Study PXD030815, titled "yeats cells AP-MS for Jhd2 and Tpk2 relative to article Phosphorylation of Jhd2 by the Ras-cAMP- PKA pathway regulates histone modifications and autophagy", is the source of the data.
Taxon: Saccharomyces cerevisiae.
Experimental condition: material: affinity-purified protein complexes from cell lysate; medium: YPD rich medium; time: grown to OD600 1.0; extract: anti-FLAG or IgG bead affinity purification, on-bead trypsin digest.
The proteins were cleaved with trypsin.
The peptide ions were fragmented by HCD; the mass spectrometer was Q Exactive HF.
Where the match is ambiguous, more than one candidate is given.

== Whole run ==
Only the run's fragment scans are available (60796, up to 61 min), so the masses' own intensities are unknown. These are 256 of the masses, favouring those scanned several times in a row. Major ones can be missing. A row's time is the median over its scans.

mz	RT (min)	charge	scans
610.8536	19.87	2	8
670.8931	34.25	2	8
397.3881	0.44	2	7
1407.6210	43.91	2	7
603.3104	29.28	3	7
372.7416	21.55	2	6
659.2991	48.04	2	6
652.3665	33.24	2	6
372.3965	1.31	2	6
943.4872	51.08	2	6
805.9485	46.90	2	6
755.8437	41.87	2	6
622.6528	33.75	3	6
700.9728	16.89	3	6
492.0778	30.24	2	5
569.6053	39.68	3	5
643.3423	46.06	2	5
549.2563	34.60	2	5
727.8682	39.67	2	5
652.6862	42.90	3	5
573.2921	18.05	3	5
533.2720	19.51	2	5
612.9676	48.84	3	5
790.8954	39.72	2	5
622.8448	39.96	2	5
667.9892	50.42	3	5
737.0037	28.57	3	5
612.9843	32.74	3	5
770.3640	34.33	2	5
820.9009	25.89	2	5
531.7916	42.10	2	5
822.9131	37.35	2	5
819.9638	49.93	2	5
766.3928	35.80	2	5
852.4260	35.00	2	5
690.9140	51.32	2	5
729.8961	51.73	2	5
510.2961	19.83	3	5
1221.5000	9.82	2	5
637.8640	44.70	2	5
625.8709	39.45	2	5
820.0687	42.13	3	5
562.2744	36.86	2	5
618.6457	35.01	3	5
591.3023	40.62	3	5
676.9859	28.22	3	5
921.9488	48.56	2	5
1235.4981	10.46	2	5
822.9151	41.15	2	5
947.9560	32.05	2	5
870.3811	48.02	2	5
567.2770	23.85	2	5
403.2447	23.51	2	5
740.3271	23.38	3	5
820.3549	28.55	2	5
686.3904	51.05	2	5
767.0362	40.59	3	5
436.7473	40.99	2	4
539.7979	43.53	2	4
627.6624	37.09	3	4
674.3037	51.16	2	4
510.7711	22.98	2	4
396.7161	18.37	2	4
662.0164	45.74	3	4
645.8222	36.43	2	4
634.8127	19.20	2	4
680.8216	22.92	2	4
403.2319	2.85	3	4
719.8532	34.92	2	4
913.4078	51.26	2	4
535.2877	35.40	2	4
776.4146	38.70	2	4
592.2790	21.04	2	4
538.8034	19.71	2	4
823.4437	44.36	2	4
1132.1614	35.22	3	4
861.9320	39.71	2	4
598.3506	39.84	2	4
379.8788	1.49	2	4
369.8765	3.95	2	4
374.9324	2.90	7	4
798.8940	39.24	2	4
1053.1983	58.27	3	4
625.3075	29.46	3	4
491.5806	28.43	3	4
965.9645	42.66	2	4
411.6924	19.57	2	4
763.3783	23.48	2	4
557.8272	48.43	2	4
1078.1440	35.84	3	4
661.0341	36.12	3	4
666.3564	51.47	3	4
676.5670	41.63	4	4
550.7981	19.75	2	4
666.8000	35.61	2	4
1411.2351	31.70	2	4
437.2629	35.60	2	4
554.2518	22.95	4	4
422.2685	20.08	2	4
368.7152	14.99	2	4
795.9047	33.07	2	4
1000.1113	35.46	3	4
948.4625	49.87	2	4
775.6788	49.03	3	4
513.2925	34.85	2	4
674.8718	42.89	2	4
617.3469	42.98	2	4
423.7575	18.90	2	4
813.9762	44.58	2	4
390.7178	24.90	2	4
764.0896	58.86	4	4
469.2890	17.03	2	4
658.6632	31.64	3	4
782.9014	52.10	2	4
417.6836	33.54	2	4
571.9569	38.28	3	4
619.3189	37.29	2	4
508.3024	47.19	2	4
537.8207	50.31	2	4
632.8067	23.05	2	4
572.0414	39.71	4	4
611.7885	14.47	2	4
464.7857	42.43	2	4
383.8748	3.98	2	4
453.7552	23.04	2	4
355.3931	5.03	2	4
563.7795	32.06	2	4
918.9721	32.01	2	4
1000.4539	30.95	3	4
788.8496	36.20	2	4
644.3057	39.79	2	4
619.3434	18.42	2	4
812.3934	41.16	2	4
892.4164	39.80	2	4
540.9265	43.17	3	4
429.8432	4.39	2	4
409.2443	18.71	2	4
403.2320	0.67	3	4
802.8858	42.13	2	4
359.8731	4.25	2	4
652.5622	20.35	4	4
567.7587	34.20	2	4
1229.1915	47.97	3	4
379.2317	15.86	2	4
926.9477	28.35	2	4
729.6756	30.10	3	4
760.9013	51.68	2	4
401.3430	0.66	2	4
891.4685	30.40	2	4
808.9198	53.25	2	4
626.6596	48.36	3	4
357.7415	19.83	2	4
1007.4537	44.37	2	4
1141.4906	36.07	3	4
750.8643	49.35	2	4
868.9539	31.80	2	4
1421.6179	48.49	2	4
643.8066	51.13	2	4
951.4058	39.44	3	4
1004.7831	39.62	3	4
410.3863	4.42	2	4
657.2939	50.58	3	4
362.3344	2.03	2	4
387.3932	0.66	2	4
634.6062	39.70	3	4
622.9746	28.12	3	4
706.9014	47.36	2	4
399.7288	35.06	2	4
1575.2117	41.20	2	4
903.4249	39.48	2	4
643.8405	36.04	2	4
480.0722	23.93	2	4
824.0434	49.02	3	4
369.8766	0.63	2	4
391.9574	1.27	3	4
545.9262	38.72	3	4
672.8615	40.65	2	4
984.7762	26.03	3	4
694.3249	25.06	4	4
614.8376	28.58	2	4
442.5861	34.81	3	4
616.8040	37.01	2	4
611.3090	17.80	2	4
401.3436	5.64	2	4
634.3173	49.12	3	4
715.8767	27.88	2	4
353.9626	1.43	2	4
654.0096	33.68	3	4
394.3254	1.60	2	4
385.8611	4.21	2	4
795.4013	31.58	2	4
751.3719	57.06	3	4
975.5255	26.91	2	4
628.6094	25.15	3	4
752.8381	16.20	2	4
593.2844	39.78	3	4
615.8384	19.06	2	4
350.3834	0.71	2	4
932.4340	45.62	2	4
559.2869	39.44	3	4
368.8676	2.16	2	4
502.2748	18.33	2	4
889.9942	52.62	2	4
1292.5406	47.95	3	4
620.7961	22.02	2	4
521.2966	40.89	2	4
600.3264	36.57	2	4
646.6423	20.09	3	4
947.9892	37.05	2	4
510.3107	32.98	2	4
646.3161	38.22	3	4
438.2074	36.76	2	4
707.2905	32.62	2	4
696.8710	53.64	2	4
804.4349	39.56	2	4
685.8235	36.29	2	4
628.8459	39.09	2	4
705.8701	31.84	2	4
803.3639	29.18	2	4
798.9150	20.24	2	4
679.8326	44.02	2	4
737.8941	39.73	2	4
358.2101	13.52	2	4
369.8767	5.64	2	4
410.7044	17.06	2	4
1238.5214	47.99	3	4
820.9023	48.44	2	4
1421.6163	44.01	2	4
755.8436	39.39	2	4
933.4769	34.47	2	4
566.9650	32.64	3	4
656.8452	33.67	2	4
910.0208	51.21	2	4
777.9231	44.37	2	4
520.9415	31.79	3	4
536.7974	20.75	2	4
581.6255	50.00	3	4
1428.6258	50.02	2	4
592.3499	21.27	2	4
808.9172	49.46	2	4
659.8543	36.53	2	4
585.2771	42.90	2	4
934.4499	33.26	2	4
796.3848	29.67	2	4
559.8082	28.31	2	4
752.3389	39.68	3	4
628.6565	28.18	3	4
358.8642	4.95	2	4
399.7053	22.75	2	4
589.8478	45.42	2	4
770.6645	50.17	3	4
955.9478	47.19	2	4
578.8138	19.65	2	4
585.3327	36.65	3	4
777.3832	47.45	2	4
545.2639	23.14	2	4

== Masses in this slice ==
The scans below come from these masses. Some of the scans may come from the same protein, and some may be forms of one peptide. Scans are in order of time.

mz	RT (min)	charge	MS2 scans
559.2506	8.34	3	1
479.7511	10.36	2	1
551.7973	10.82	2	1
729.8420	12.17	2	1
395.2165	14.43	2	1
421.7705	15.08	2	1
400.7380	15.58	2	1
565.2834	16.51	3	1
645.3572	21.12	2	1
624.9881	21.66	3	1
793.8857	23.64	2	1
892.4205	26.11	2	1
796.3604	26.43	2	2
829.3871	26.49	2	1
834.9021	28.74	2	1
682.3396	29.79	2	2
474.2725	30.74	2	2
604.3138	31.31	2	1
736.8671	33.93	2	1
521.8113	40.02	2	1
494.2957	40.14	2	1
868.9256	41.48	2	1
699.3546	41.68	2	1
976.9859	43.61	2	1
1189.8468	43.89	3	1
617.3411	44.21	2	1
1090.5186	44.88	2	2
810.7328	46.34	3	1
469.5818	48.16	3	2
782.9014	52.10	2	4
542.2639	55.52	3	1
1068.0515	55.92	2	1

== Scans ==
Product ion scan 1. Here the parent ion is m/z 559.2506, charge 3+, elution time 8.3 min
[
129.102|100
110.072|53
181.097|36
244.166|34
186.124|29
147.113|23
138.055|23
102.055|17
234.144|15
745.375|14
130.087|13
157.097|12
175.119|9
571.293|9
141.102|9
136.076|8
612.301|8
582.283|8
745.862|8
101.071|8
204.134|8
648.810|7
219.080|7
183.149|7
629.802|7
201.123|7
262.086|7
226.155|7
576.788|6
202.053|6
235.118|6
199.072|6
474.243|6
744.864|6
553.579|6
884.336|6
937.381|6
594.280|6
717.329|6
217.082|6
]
Top hit: QDSSADEEDNKNVPK
ID confidence: probable, 90%
Could also be: none
Protein: Pre-mRNA-splicing factor SYF2 (SYF2, P53277)
Peak assignments:
129.102 y1-H2O
244.166 y2
147.113 y1
102.055 immonium E
130.087 y1-NH3
101.071 a1
629.802 y11^2
226.155 y2-H2O
553.579 precursor-NH3^3
594.280 y10^2

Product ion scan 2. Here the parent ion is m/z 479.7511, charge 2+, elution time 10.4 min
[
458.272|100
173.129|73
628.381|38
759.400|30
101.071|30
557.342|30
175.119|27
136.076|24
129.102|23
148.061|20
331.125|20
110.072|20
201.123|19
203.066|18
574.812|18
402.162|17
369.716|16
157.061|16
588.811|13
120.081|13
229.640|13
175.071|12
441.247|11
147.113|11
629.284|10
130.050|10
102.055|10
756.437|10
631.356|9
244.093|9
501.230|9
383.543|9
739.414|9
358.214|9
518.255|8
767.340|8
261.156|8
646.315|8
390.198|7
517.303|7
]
Top hit: SDQAVPSVR
ID confidence: secure, 99%
Could also be: none
Protein: Family of serine hydrolases 1 (FSH1, P38777)
Peak assignments:
458.272 y4
628.381 y6
101.071 immonium Q
557.342 y5
175.119 y1
331.125 b3
203.066 b2
402.162 b4
369.716 y7-H2O^2
229.640 y4^2
175.071 a2
441.247 y4-NH3
756.437 y7
244.093 int DQ
501.230 b5
739.414 y7-NH3

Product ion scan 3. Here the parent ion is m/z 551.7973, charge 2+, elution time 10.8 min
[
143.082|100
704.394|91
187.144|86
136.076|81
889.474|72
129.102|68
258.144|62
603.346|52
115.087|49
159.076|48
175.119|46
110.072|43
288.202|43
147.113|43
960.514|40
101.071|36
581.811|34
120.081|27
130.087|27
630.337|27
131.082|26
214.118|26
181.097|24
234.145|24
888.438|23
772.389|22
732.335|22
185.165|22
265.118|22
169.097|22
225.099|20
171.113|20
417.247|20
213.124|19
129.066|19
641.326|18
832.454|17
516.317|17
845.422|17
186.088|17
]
Top hit: AAAGQTSVEIR
ID confidence: secure, 99%
Could also be: none
Protein: Import motor subunit, mitochondrial (SSC1, P0CS90)
Peak assignments:
143.082 b2
704.394 y6
889.474 y8
603.346 y5
115.087 a2
175.119 y1
288.202 y2
960.514 y9
101.071 immonium Q
214.118 b3
417.247 y3
832.454 y7
516.317 y4

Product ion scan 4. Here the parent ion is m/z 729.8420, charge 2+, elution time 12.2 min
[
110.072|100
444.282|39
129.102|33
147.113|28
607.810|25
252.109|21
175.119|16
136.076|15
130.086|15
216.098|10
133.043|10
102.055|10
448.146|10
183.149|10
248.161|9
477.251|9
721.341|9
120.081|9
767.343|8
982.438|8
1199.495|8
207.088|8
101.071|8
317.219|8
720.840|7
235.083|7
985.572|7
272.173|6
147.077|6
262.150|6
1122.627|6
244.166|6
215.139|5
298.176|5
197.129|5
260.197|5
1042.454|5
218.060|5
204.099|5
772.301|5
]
Top hit: EDNRPC(+57.02)PIC(+57.02)GLK
ID confidence: secure, 99%
Could also be: none
Protein: Branchpoint-bridging protein (MSL5, Q12186)
Peak assignments:
129.102 y1-H2O
147.113 y1
607.810 y10^2
130.086 y1-NH3
133.043 immonium C(cam)
102.055 a1
477.251 y4
721.341 precursor-H2O^2 isotope
982.438 b8
1199.495 b10
317.219 y3
720.840 precursor-H2O^2
260.197 y2
772.301 b6

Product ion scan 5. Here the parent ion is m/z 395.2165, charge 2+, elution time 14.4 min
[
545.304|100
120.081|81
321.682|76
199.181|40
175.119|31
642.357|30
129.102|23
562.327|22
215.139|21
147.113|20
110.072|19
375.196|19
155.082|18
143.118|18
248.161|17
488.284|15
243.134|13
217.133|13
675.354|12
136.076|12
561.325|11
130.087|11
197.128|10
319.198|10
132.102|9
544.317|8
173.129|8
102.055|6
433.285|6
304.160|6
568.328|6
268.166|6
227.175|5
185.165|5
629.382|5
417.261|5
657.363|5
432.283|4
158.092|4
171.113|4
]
Top hit: FPGIAER
ID confidence: secure, 99%
Could also be: none
Protein: Actin (ACT1, P60010)
Peak assignments:
545.304 y5
120.081 immonium F
321.682 y6^2
175.119 y1
642.357 y6
375.196 y3
155.082 int PG
143.118 int GI-CO
488.284 y4
217.133 a2
102.055 immonium E
304.160 y2
268.166 int PGI
158.092 y1-NH3
171.113 int GI

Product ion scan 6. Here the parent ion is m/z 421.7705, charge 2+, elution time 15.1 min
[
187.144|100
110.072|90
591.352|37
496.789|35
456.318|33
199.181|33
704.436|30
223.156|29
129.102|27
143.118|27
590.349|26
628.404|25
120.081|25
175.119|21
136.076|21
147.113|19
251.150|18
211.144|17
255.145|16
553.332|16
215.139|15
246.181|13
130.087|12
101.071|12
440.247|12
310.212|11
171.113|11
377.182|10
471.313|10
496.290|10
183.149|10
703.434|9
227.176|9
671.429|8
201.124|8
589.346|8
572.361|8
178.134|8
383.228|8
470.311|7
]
Top hit: TLTAPLVK
ID confidence: secure, 98%
Could also be: none
Protein: Import motor subunit, mitochondrial (SSC1, P0CS90)
Peak assignments:
187.144 a2
456.318 y4
129.102 y1-H2O
628.404 y6
147.113 y1
215.139 b2
246.181 y2
130.087 y1-NH3
310.212 int PLV
383.228 int LTAP

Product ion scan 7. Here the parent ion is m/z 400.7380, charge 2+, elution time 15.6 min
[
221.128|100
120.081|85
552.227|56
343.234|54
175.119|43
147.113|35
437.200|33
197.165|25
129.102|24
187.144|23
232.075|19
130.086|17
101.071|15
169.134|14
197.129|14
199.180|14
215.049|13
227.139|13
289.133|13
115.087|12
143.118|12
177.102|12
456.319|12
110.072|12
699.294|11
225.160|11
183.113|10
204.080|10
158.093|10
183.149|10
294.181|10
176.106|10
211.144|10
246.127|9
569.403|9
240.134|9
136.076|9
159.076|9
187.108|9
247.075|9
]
Top hit: AC(+57.02)LLPVK
ID confidence: secure, 98%
Could also be: none
Protein: GMP synthase [glutamine-hydrolyzing] (GUA1, P38625)
Peak assignments:
343.234 y3
147.113 y1
129.102 y1-H2O
232.075 b2
130.086 y1-NH3
456.319 y4
204.080 a2
569.403 y5

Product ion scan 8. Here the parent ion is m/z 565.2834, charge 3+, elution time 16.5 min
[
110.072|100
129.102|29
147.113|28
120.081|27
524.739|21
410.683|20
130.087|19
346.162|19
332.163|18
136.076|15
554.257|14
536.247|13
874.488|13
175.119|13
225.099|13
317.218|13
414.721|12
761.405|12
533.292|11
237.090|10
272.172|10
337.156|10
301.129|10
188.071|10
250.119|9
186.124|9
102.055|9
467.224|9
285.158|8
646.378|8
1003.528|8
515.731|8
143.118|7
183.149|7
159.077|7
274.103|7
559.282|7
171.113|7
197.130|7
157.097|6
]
Top hit: HSEISHELDISEGLK
ID confidence: secure, 99%
Could also be: none
Protein: Family of serine hydrolases 1 (FSH1, P38777)
Peak assignments:
110.072 immonium H
129.102 y1-H2O
147.113 y1
524.739 b9^2
410.683 b7^2
130.087 y1-NH3
346.162 b6^2
554.257 b5
536.247 b5-H2O
874.488 y8
225.099 b2
317.218 y3
761.405 y7
533.292 y5
337.156 b6-H2O^2
102.055 immonium E
467.224 b4
646.378 y6
1003.528 y9
515.731 b9-H2O^2
143.118 int GL-CO
274.103 int SEG
559.282 precursor-H2O^3
171.113 int GL

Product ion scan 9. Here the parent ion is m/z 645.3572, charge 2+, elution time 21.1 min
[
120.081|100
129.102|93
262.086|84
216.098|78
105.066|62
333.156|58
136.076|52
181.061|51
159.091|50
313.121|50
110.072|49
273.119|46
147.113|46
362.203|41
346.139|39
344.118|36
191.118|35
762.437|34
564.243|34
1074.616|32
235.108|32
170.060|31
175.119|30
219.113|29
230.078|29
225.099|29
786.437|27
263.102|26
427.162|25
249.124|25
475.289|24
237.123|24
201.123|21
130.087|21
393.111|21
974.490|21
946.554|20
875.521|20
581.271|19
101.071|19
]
Top hit: SQGAALSSIITNK
ID confidence: secure, 99%
Could also be: none
Protein: Family of serine hydrolases 1 (FSH1, P38777)
Peak assignments:
129.102 y1-H2O
216.098 b2
273.119 b3
147.113 y1
362.203 y3
762.437 y7
1074.616 y11
475.289 y4
130.087 y1-NH3
946.554 y9
875.521 y8
101.071 immonium Q

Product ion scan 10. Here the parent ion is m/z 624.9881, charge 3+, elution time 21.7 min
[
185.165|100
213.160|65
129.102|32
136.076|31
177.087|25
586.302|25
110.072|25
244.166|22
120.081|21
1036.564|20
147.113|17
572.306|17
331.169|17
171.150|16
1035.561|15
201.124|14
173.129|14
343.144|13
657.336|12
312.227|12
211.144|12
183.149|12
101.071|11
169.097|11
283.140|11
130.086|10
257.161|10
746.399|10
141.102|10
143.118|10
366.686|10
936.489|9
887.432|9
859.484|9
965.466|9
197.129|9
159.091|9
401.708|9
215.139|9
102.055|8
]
Top hit: APEEHPVLLTEAPMNPK
ID confidence: probable, 90%
Could also be: none
Protein: Actin (ACT1, P60010)
Peak assignments:
129.102 y1-H2O
586.302 y5
110.072 immonium H
244.166 y2
147.113 y1
657.336 y6
169.097 b2
130.086 y1-NH3
141.102 a2
887.432 y8
102.055 immonium E

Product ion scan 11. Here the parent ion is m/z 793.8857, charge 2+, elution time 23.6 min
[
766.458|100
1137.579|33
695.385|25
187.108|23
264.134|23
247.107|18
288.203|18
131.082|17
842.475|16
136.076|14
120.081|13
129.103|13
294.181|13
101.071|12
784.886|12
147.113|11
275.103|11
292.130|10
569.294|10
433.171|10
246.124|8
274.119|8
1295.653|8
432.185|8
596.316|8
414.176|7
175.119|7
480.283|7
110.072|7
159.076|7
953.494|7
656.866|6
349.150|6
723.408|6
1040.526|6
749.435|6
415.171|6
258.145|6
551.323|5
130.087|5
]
Top hit: QYGTPSTETAASVFK
ID confidence: secure, 99%
Could also be: none
Protein: Proteasome subunit beta type-1 (PRE3, P38624)
Peak assignments:
1137.579 y11
187.108 int SV
264.134 a2
131.082 int GT-CO
136.076 immonium Y
120.081 immonium F
129.103 y1-H2O
294.181 y2
101.071 a1
784.886 precursor-H2O^2
147.113 y1
275.103 b2-NH3
292.130 b2
569.294 y11^2
433.171 b4-NH3
274.119 b2-H2O
1295.653 y13
432.185 b4-H2O
480.283 y4
159.076 int GT
953.494 y9
349.150 b3
723.408 y7
1040.526 y10
258.145 int ASV
551.323 y5
130.087 y1-NH3

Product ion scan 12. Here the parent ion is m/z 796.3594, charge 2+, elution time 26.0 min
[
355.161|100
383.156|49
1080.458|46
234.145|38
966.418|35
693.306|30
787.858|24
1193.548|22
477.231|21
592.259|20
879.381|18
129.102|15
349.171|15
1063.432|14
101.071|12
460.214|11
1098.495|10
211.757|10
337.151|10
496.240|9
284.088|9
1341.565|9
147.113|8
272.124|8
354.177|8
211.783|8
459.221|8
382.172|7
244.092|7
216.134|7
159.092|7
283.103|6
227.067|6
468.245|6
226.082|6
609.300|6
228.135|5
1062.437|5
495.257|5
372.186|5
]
Top hit: no reliable match

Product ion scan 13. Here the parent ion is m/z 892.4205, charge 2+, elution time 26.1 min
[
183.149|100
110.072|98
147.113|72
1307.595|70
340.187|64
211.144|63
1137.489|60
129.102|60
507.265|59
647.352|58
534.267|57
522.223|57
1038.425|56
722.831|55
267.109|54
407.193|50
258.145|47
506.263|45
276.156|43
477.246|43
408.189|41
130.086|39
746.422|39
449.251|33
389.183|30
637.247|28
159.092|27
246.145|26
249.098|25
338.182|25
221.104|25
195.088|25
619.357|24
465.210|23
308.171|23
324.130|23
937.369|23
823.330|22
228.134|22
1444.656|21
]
Top hit: PIEHGIVTNWDDMEK
ID confidence: secure, 99%
Could also be: none
Protein: Actin (ACT1, P60010)
Peak assignments:
183.149 a2
110.072 immonium H
147.113 y1
1307.595 y11
340.187 b3
211.144 b2
1137.489 y9
129.102 y1-H2O
647.352 b6
534.267 b5
522.223 y4
1038.425 y8
722.831 y12^2
267.109 int EH
407.193 y3
258.145 y2-H2O
276.156 y2
477.246 b4
130.086 y1-NH3
746.422 b7
449.251 a4
389.183 y3-H2O
637.247 y5
159.092 immonium W
249.098 int EH-H2O
195.088 int HG
619.357 a6
308.171 int HGI
324.130 int EHG
937.369 y7
823.330 y6
1444.656 y12

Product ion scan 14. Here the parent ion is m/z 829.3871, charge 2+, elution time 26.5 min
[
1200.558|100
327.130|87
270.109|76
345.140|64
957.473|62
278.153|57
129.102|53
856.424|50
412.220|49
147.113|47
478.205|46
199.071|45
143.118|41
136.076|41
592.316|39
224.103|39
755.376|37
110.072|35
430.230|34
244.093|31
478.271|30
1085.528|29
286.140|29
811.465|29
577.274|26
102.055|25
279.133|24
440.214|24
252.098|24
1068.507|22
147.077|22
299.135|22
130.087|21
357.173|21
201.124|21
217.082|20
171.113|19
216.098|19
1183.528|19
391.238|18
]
Top hit: ESAGIDQTTYNSIMK
ID confidence: secure, 99%
Could also be: none
Protein: Actin (ACT1, P60010)
Peak assignments:
1200.558 y10
327.130 b4-H2O
270.109 b3-H2O
345.140 b4
957.473 y8
278.153 y2
129.102 y1-H2O
856.424 y7
147.113 y1
199.071 b2-H2O
143.118 int GI-CO
136.076 immonium Y
592.316 y5
755.376 y6
244.093 int DQ
478.271 y4
1085.528 y9
286.140 int GID
102.055 a1
440.214 b5-H2O
1068.507 y9-NH3
130.087 y1-NH3
201.124 int SI
217.082 b2
171.113 int GI
216.098 int SAG
1183.528 y10-NH3
391.238 y3

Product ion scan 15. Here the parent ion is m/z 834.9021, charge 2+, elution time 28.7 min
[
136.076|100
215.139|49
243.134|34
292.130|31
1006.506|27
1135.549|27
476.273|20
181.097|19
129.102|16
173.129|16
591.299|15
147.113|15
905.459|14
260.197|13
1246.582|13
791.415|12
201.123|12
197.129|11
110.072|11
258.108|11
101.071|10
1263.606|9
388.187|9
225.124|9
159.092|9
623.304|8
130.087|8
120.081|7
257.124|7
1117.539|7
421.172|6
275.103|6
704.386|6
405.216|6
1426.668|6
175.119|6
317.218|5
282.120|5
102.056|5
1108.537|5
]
Top hit: ELYQETNSLDSELK
ID confidence: secure, 99%
Could also be: none
Protein: Protein BFR2 (BFR2, Q06631)
Peak assignments:
136.076 immonium Y
215.139 a2
243.134 b2
292.130 int YQ
1006.506 y9
1135.549 y10
476.273 y4
129.102 y1-H2O
173.129 int SL-CO
591.299 y5
147.113 y1
905.459 y8
260.197 y2
1246.582 y11-NH3
791.415 y7
201.123 int SL
258.108 int QE
101.071 immonium Q
1263.606 y11
388.187 b3-H2O
225.124 b2-H2O
623.304 y11-H2O^2
130.087 y1-NH3
1117.539 y10-H2O
421.172 int YQE
704.386 y6
405.216 int LYQ
1426.668 y12
102.056 a1

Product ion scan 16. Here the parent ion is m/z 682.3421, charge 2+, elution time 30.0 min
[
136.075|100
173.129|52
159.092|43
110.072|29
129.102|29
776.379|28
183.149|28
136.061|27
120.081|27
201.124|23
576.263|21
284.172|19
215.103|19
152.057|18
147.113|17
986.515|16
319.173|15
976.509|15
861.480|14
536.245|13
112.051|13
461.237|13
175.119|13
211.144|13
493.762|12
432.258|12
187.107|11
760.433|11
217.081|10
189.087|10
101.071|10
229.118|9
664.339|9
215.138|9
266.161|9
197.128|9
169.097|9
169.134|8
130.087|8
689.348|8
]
Top hit: VDYPISLN(+0.98)DAQK
ID confidence: secure, 98%
Could also be: none
Protein: Protein SIS1 (SIS1, P25294)
Peak assignments:
136.075 immonium Y
129.102 y1-H2O
776.379 y7
576.263 y5
215.103 b2
147.113 y1
986.515 y9
461.237 y4
493.762 y9^2
187.107 a2
101.071 immonium Q
130.087 y1-NH3
689.348 y6

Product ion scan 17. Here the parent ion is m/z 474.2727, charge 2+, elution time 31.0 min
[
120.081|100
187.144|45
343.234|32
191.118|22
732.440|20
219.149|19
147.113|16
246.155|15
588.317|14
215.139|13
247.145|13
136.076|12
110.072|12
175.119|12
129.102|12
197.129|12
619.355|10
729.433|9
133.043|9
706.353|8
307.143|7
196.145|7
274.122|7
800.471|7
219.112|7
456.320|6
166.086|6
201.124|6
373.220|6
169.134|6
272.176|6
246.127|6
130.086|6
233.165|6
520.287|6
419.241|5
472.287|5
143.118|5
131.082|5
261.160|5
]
Relative to scan 7, the neutral mass is about 147.07 Da heavier. Shared peaks include scan 7's y1, y3 and y4.
Top hit: FAC(+57.02)LLPVK
ID confidence: secure, 98%
Could also be: none
Protein: GMP synthase [glutamine-hydrolyzing] (GUA1, P38625)
Peak assignments:
120.081 immonium F
343.234 y3
191.118 a2
147.113 y1
129.102 y1-H2O
729.433 y6
133.043 immonium C(cam)
800.471 y7
219.112 b2
456.320 y4
130.086 y1-NH3

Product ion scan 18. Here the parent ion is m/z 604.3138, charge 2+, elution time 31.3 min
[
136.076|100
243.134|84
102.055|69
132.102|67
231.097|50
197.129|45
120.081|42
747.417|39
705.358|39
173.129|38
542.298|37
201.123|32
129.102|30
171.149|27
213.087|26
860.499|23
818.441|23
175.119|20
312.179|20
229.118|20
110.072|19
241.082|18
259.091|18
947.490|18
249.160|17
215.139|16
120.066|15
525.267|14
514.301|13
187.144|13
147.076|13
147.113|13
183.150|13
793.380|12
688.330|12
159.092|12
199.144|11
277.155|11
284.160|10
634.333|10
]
Top hit: KADNIYIEEI
ID confidence: secure, 99%
Could also be: none
Protein: GMP synthase [glutamine-hydrolyzing] (GUA1, P38625)
Peak assignments:
136.076 immonium Y
243.134 y2-H2O
102.055 immonium E
132.102 y1
705.358 b6
542.298 b5
818.441 b7
947.490 b8
525.267 b5-NH3
514.301 a5
688.330 b6-NH3

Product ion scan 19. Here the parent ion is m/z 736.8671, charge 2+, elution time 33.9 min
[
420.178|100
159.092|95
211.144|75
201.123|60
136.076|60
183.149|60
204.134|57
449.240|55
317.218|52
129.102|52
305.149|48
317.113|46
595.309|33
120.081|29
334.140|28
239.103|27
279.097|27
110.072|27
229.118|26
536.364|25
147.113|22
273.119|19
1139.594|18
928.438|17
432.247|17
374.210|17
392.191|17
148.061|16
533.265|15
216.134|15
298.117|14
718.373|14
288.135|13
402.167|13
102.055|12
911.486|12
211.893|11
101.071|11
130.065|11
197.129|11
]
Top hit: DITSKPPATVEWE
ID confidence: favoured, 80%
Could also be: none
Protein: GMP synthase [glutamine-hydrolyzing] (GUA1, P38625), if the peptide is right
Peak assignments:
159.092 immonium W
201.123 a2
595.309 int PPATVE
334.140 y2
229.118 b2
1139.594 b11
928.438 y8
148.061 y1
102.055 immonium E
911.486 b9

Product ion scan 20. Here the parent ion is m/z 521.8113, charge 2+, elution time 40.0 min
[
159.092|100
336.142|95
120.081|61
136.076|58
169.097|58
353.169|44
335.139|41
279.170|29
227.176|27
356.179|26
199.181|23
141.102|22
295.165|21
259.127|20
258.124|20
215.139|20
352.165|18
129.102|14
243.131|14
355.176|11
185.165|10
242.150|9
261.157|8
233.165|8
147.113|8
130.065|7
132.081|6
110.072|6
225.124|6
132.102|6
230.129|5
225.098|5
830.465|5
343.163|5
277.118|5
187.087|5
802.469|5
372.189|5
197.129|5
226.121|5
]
Top hit: VLLNDLIDK
ID confidence: probable, 90%
Could also be: none
Protein: Protein BFR2 (BFR2, Q06631)
Peak assignments:
129.102 y1-H2O
185.165 a2
147.113 y1
830.465 y7

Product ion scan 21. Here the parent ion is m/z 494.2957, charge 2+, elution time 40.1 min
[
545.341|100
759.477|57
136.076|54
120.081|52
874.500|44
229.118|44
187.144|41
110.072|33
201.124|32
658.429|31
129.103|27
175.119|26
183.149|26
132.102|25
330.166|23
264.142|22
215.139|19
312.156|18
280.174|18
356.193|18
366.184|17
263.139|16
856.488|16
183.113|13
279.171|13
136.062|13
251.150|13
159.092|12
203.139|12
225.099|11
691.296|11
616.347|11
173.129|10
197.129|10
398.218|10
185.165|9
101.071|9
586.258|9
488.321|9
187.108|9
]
Top hit: IDTLGSLLR
ID confidence: secure, 99%
Could also be: none
Protein: Protein disulfide-isomerase MPD1 (MPD1, Q12404)
Peak assignments:
545.341 y5
759.477 y7
874.500 y8
229.118 b2
187.144 int TL-CO
201.124 a2
658.429 y6
175.119 y1
330.166 b3
215.139 int TL
312.156 b3-H2O
856.488 y8-H2O
197.129 int TL-H2O
488.321 y4

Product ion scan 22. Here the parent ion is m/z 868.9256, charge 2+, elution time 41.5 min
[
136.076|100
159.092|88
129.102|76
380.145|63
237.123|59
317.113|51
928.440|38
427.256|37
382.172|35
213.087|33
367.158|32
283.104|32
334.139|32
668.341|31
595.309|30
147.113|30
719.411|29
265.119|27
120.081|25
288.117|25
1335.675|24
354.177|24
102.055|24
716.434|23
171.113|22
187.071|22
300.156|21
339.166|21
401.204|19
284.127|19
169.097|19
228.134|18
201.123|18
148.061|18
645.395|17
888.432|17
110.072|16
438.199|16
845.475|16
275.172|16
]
Top hit: TYDITSKPPATVEWE
ID confidence: favoured, 70%
Could also be: none
Protein: GMP synthase [glutamine-hydrolyzing] (GUA1, P38625), if the peptide is right
Peak assignments:
136.076 immonium Y
159.092 immonium W
380.145 b3
237.123 a2
928.440 y8
334.139 y2
595.309 int PPATVE
265.119 b2
102.055 immonium E
401.204 int ATVE
148.061 y1

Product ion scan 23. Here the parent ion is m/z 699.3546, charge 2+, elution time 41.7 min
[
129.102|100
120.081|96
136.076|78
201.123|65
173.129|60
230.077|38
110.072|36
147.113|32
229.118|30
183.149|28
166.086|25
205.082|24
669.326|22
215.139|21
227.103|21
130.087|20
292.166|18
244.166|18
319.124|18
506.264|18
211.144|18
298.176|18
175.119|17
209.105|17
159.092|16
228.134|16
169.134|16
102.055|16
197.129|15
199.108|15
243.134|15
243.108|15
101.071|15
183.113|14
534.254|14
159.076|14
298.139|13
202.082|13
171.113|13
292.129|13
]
Top hit: YKVDYPISLNDA
ID confidence: favoured, 65%
Could also be: none
Protein: Protein SIS1 (SIS1, P25294), if the peptide is right
Peak assignments:
136.076 immonium Y
205.082 y2
669.326 b5
292.166 b2
319.124 y3
506.264 b4

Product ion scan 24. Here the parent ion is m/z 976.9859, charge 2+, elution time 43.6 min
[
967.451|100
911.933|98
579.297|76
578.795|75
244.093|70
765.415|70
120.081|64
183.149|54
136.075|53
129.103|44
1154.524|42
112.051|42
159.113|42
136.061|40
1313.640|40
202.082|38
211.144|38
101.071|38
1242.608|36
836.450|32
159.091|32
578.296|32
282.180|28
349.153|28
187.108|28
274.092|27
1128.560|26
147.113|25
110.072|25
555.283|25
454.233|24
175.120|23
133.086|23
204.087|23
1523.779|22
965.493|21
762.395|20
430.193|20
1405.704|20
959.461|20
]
Top hit: SVQDPIANYEAPITSGYK
ID confidence: secure, 99%
Could also be: none
Protein: Protein BFR2 (BFR2, Q06631)
Peak assignments:
765.415 y7
136.075 immonium Y
129.103 y1-H2O
159.113 a2
1313.640 y12
101.071 immonium Q
1242.608 y11
836.450 y8
282.180 int PIA
349.153 int ANY
187.108 b2
1128.560 y10
147.113 y1
555.283 y5
454.233 y4
1523.779 y14
965.493 y9
762.395 y14^2
430.193 b4

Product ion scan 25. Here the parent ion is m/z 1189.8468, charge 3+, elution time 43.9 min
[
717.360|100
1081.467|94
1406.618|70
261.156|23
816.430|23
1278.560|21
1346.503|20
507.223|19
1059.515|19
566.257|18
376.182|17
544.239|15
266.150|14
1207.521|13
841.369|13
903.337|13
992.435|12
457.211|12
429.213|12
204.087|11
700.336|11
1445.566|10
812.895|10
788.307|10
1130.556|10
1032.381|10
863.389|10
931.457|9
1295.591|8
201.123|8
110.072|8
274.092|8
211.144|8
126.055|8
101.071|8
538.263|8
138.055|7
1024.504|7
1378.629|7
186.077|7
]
Top hit: DLEAHPAEESQAQPPAYDEDDEAGADVPLMDNK
ID confidence: probable, 90%
Could also be: none
Protein: Protein SNA3 (SNA3, P14359)
Peak assignments:
717.360 y6
1081.467 y20^2
1406.618 b13
261.156 y2
816.430 y7
1278.560 b12
507.223 y4
1059.515 y10
566.257 b5
376.182 y3
544.239 int PPAYD
266.150 int PPA
1207.521 b11
992.435 b9
457.211 int PLMD
429.213 int PPAY
700.336 y6-NH3
1130.556 y11
863.389 b8
931.457 y8
201.123 a2
110.072 immonium H
211.144 int PL
101.071 immonium Q
538.263 a5
1378.629 a13

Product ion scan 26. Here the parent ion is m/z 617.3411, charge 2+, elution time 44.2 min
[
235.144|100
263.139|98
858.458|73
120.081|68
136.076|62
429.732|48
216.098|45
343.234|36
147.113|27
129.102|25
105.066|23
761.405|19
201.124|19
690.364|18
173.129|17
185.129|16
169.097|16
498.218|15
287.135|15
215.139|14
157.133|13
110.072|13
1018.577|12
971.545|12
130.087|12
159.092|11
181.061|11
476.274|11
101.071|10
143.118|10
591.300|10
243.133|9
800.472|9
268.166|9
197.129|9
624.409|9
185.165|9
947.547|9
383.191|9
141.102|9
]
Relative to scan 17, the neutral mass is about 286.14 Da heavier. Shared peaks include scan 17's y1, y3 and y7.
Top hit: SQAFAC(+57.02)LLPVK
ID confidence: probable, 90%
Could also be: none
Protein: GMP synthase [glutamine-hydrolyzing] (GUA1, P38625)
Peak assignments:
120.081 immonium F
216.098 b2
343.234 y3
147.113 y1
129.102 y1-H2O
287.135 b3
1018.577 y9
130.087 y1-NH3
101.071 immonium Q
800.472 y7
947.547 y8

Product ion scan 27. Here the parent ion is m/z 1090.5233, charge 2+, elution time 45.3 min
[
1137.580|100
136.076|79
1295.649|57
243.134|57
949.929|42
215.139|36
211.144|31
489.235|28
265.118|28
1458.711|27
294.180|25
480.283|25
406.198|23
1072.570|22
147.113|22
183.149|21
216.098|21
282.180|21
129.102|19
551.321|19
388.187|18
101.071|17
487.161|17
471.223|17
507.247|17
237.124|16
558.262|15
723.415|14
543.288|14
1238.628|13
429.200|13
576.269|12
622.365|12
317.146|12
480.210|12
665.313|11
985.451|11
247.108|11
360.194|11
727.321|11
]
Against scan 11, the neutral mass is about 593.28 Da heavier. The peaks in common include scan 11's y1, y2, y4, y5, y11 and y13.
Top hit: ELYTSQYGTPSTETAASVFK
ID confidence: secure, 99%
Could also be: none
Protein: Proteasome subunit beta type-1 (PRE3, P38624)
Peak assignments:
1137.580 y11
136.076 immonium Y
1295.649 y13
243.134 b2
215.139 a2
489.235 b4-H2O
265.118 int YT
1458.711 y14
294.180 y2
480.283 y4
406.198 b3
147.113 y1
216.098 int SQ
129.102 y1-H2O
551.321 y5
388.187 b3-H2O
101.071 immonium Q
507.247 b4
237.124 int YT-CO
1238.628 y12
576.269 b5-H2O
317.146 int TSQ
480.210 int YTSQ
247.108 int YT-H2O

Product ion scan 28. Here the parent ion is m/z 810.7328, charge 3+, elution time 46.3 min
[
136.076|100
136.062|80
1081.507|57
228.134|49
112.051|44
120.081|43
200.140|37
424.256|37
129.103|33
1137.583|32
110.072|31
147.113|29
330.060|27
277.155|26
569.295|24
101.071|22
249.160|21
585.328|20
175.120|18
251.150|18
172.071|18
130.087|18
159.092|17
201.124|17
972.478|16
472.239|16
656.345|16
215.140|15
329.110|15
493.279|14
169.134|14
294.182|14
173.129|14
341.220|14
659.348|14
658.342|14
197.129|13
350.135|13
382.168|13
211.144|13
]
Relative to scan 27, this peptide measures about 250.14 Da heavier. Recurring here: that scan's y1, y2 and y11. Shifted by that mass: scan 27's b2 to 493.279 (b4 here), b3 to 656.345 (b5 here).
Top hit: HLELYTSQYGTPSTETAASVFK
ID confidence: probable, 90%
Could also be: none
Protein: Proteasome subunit beta type-1 (PRE3, P38624)
Peak assignments:
136.076 immonium Y
120.081 immonium F
129.103 y1-H2O
1137.583 y11
110.072 immonium H
147.113 y1
277.155 y2-NH3
569.295 y11^2
101.071 immonium Q
251.150 b2
130.087 y1-NH3
972.478 b8
656.345 b5
493.279 b4
294.182 y2
197.129 y3^2

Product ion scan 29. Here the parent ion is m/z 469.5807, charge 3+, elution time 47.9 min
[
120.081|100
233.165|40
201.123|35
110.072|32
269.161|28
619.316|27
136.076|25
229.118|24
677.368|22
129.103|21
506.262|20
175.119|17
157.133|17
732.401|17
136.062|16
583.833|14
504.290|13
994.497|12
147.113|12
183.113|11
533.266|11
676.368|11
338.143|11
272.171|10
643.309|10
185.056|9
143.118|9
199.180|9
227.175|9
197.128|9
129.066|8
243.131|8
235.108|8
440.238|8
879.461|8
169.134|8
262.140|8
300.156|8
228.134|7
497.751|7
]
Top hit: LDLADFIDSNKR
ID confidence: secure, 99%
Could also be: none
Protein: Ribosome assembly protein RSM22, mitochondrial (RSM22, P36056)
Peak assignments:
120.081 immonium F
201.123 a2
619.316 y5
229.118 b2
175.119 y1
732.401 y6
504.290 y4
994.497 y8
533.266 y9^2
440.238 y7^2
879.461 y7
300.156 int DLA
497.751 y8^2

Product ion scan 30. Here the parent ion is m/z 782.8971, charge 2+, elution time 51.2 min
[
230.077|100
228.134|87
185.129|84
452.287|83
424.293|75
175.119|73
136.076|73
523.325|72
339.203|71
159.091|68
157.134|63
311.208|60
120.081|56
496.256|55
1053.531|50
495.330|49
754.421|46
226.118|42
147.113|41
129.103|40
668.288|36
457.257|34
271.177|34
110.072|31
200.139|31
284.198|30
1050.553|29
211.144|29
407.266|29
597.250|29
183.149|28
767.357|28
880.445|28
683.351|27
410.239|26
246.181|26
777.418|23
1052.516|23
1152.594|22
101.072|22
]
Top hit: DNLTAGIIVAGYDDK
ID confidence: secure, 99%
Could also be: none
Protein: Proteasome subunit beta type-1 (PRE3, P38624)
Peak assignments:
230.077 b2
136.076 immonium Y
147.113 y1
129.103 y1-H2O
668.288 y6
1050.553 y10
597.250 y5
767.357 y7
880.445 y8

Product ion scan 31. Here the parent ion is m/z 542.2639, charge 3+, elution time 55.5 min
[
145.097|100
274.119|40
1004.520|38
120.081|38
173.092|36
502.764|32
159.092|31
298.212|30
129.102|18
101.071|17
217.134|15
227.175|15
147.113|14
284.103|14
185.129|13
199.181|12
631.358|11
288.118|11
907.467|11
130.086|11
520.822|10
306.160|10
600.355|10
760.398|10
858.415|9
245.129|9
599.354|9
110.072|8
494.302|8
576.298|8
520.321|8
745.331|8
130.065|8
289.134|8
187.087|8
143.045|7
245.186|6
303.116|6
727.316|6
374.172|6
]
Top hit: TADWFPFEHSFLK
ID confidence: secure, 99%
Could also be: none
Protein: GMP synthase [glutamine-hydrolyzing] (GUA1, P38625)
Peak assignments:
145.097 a2
1004.520 y8
120.081 immonium F
173.092 b2
502.764 y8^2
159.092 immonium W
129.102 y1-H2O
217.134 int FP-CO
147.113 y1
631.358 y5
288.118 b3
907.467 y7
130.086 y1-NH3
760.398 y6
245.129 int FP
110.072 immonium H
494.302 y4
576.298 y9^2
745.331 int PFEHSF
374.172 int PFE

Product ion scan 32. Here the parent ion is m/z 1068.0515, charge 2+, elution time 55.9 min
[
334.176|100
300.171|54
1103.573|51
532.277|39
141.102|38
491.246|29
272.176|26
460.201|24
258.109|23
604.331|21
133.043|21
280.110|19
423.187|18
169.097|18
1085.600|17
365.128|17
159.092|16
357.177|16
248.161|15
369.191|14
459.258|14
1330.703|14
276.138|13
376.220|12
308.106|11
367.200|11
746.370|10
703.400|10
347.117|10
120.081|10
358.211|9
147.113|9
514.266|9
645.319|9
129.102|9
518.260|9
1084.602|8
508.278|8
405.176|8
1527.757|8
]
Top hit: SSTVSTEINLPFITADASGPK
ID confidence: probable, 90%
Could also be: none
Protein: Import motor subunit, mitochondrial (SSC1, P0CS90)
Peak assignments:
1103.573 y11
258.109 b3-H2O
357.177 b4-H2O
459.258 y5
1330.703 y13
746.370 y8
120.081 immonium F
358.211 int LPF
147.113 y1
645.319 y7
129.102 y1-H2O

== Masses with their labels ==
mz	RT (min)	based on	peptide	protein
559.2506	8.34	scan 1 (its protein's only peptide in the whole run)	QDSSADEEDNKNVPK	SYF2 (rests on one peptide)
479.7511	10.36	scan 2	SDQAVPSVR	FSH1
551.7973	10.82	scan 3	AAAGQTSVEIR	SSC1
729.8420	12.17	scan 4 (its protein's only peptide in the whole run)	EDNRPC(+57.02)PIC(+57.02)GLK	MSL5 (rests on one peptide)
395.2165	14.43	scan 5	FPGIAER	ACT1
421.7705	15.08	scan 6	TLTAPLVK	SSC1
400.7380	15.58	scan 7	AC(+57.02)LLPVK	GUA1
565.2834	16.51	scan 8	HSEISHELDISEGLK	FSH1
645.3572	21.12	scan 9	SQGAALSSIITNK	FSH1
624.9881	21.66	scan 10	APEEHPVLLTEAPMNPK	ACT1
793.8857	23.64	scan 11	QYGTPSTETAASVFK	PRE3
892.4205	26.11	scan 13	PIEHGIVTNWDDMEK	ACT1
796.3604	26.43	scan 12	unassigned	-
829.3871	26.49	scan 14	ESAGIDQTTYNSIMK	ACT1
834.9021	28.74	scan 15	ELYQETNSLDSELK	BFR2
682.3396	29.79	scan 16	VDYPISLN(+0.98)DAQK	SIS1
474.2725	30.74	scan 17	FAC(+57.02)LLPVK	GUA1
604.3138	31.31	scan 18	KADNIYIEEI	GUA1
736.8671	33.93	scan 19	DITSKPPATVEWE (uncertain)	GUA1, if the peptide is right
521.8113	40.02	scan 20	VLLNDLIDK	BFR2
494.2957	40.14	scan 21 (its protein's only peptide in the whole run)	IDTLGSLLR	MPD1 (rests on one peptide)
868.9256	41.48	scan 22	TYDITSKPPATVEWE (uncertain)	GUA1, if the peptide is right
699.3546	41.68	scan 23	YKVDYPISLNDA (uncertain)	SIS1, if the peptide is right
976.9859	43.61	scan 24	SVQDPIANYEAPITSGYK	BFR2
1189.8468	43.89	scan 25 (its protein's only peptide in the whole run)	DLEAHPAEESQAQPPAYDEDDEAGADVPLMDNK	SNA3 (rests on one peptide)
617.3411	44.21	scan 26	SQAFAC(+57.02)LLPVK	GUA1
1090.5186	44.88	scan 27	ELYTSQYGTPSTETAASVFK	PRE3
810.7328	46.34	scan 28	HLELYTSQYGTPSTETAASVFK	PRE3
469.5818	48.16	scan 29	LDLADFIDSNKR	RSM22
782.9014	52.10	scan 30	DNLTAGIIVAGYDDK	PRE3
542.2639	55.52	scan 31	TADWFPFEHSFLK	GUA1
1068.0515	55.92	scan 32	SSTVSTEINLPFITADASGPK	SSC1

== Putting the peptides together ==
- Scans 2, 8 and 9: 3 peptides of Family of serine hydrolases 1 (FSH1, P38777). These scans cover residues 77-91, 110-122 and 182-190 of its 243 residues.
- Scans 3, 6 and 32: 3 peptides of Import motor subunit, mitochondrial (SSC1, P0CS90). These scans cover residues 297-317, 330-337 and 452-462 of its 654 residues.
- Scans 5, 10, 13 and 14: 4 peptides of Actin (ACT1, P60010). These scans cover residues 70-84, 97-113, 270-284 and 306-312 of its 375 residues.
- Scans 7, 17, 18, 26 and 31: 5 peptides of GMP synthase [glutamine-hydrolyzing] (GUA1, P38625). These scans cover residues 426-435, 445-455 and 482-494 of its 525 residues. Scans 19 and 22 may belong here too.
- Scans 11, 27, 28 and 30: 4 peptides of Proteasome subunit beta type-1 (PRE3, P38624). These scans cover residues 81-102 and 110-124 of its 215 residues.
- Scans 15, 20 and 24: 3 peptides of Protein BFR2 (BFR2, Q06631). These scans cover residues 274-287, 416-424 and 467-484 of its 534 residues.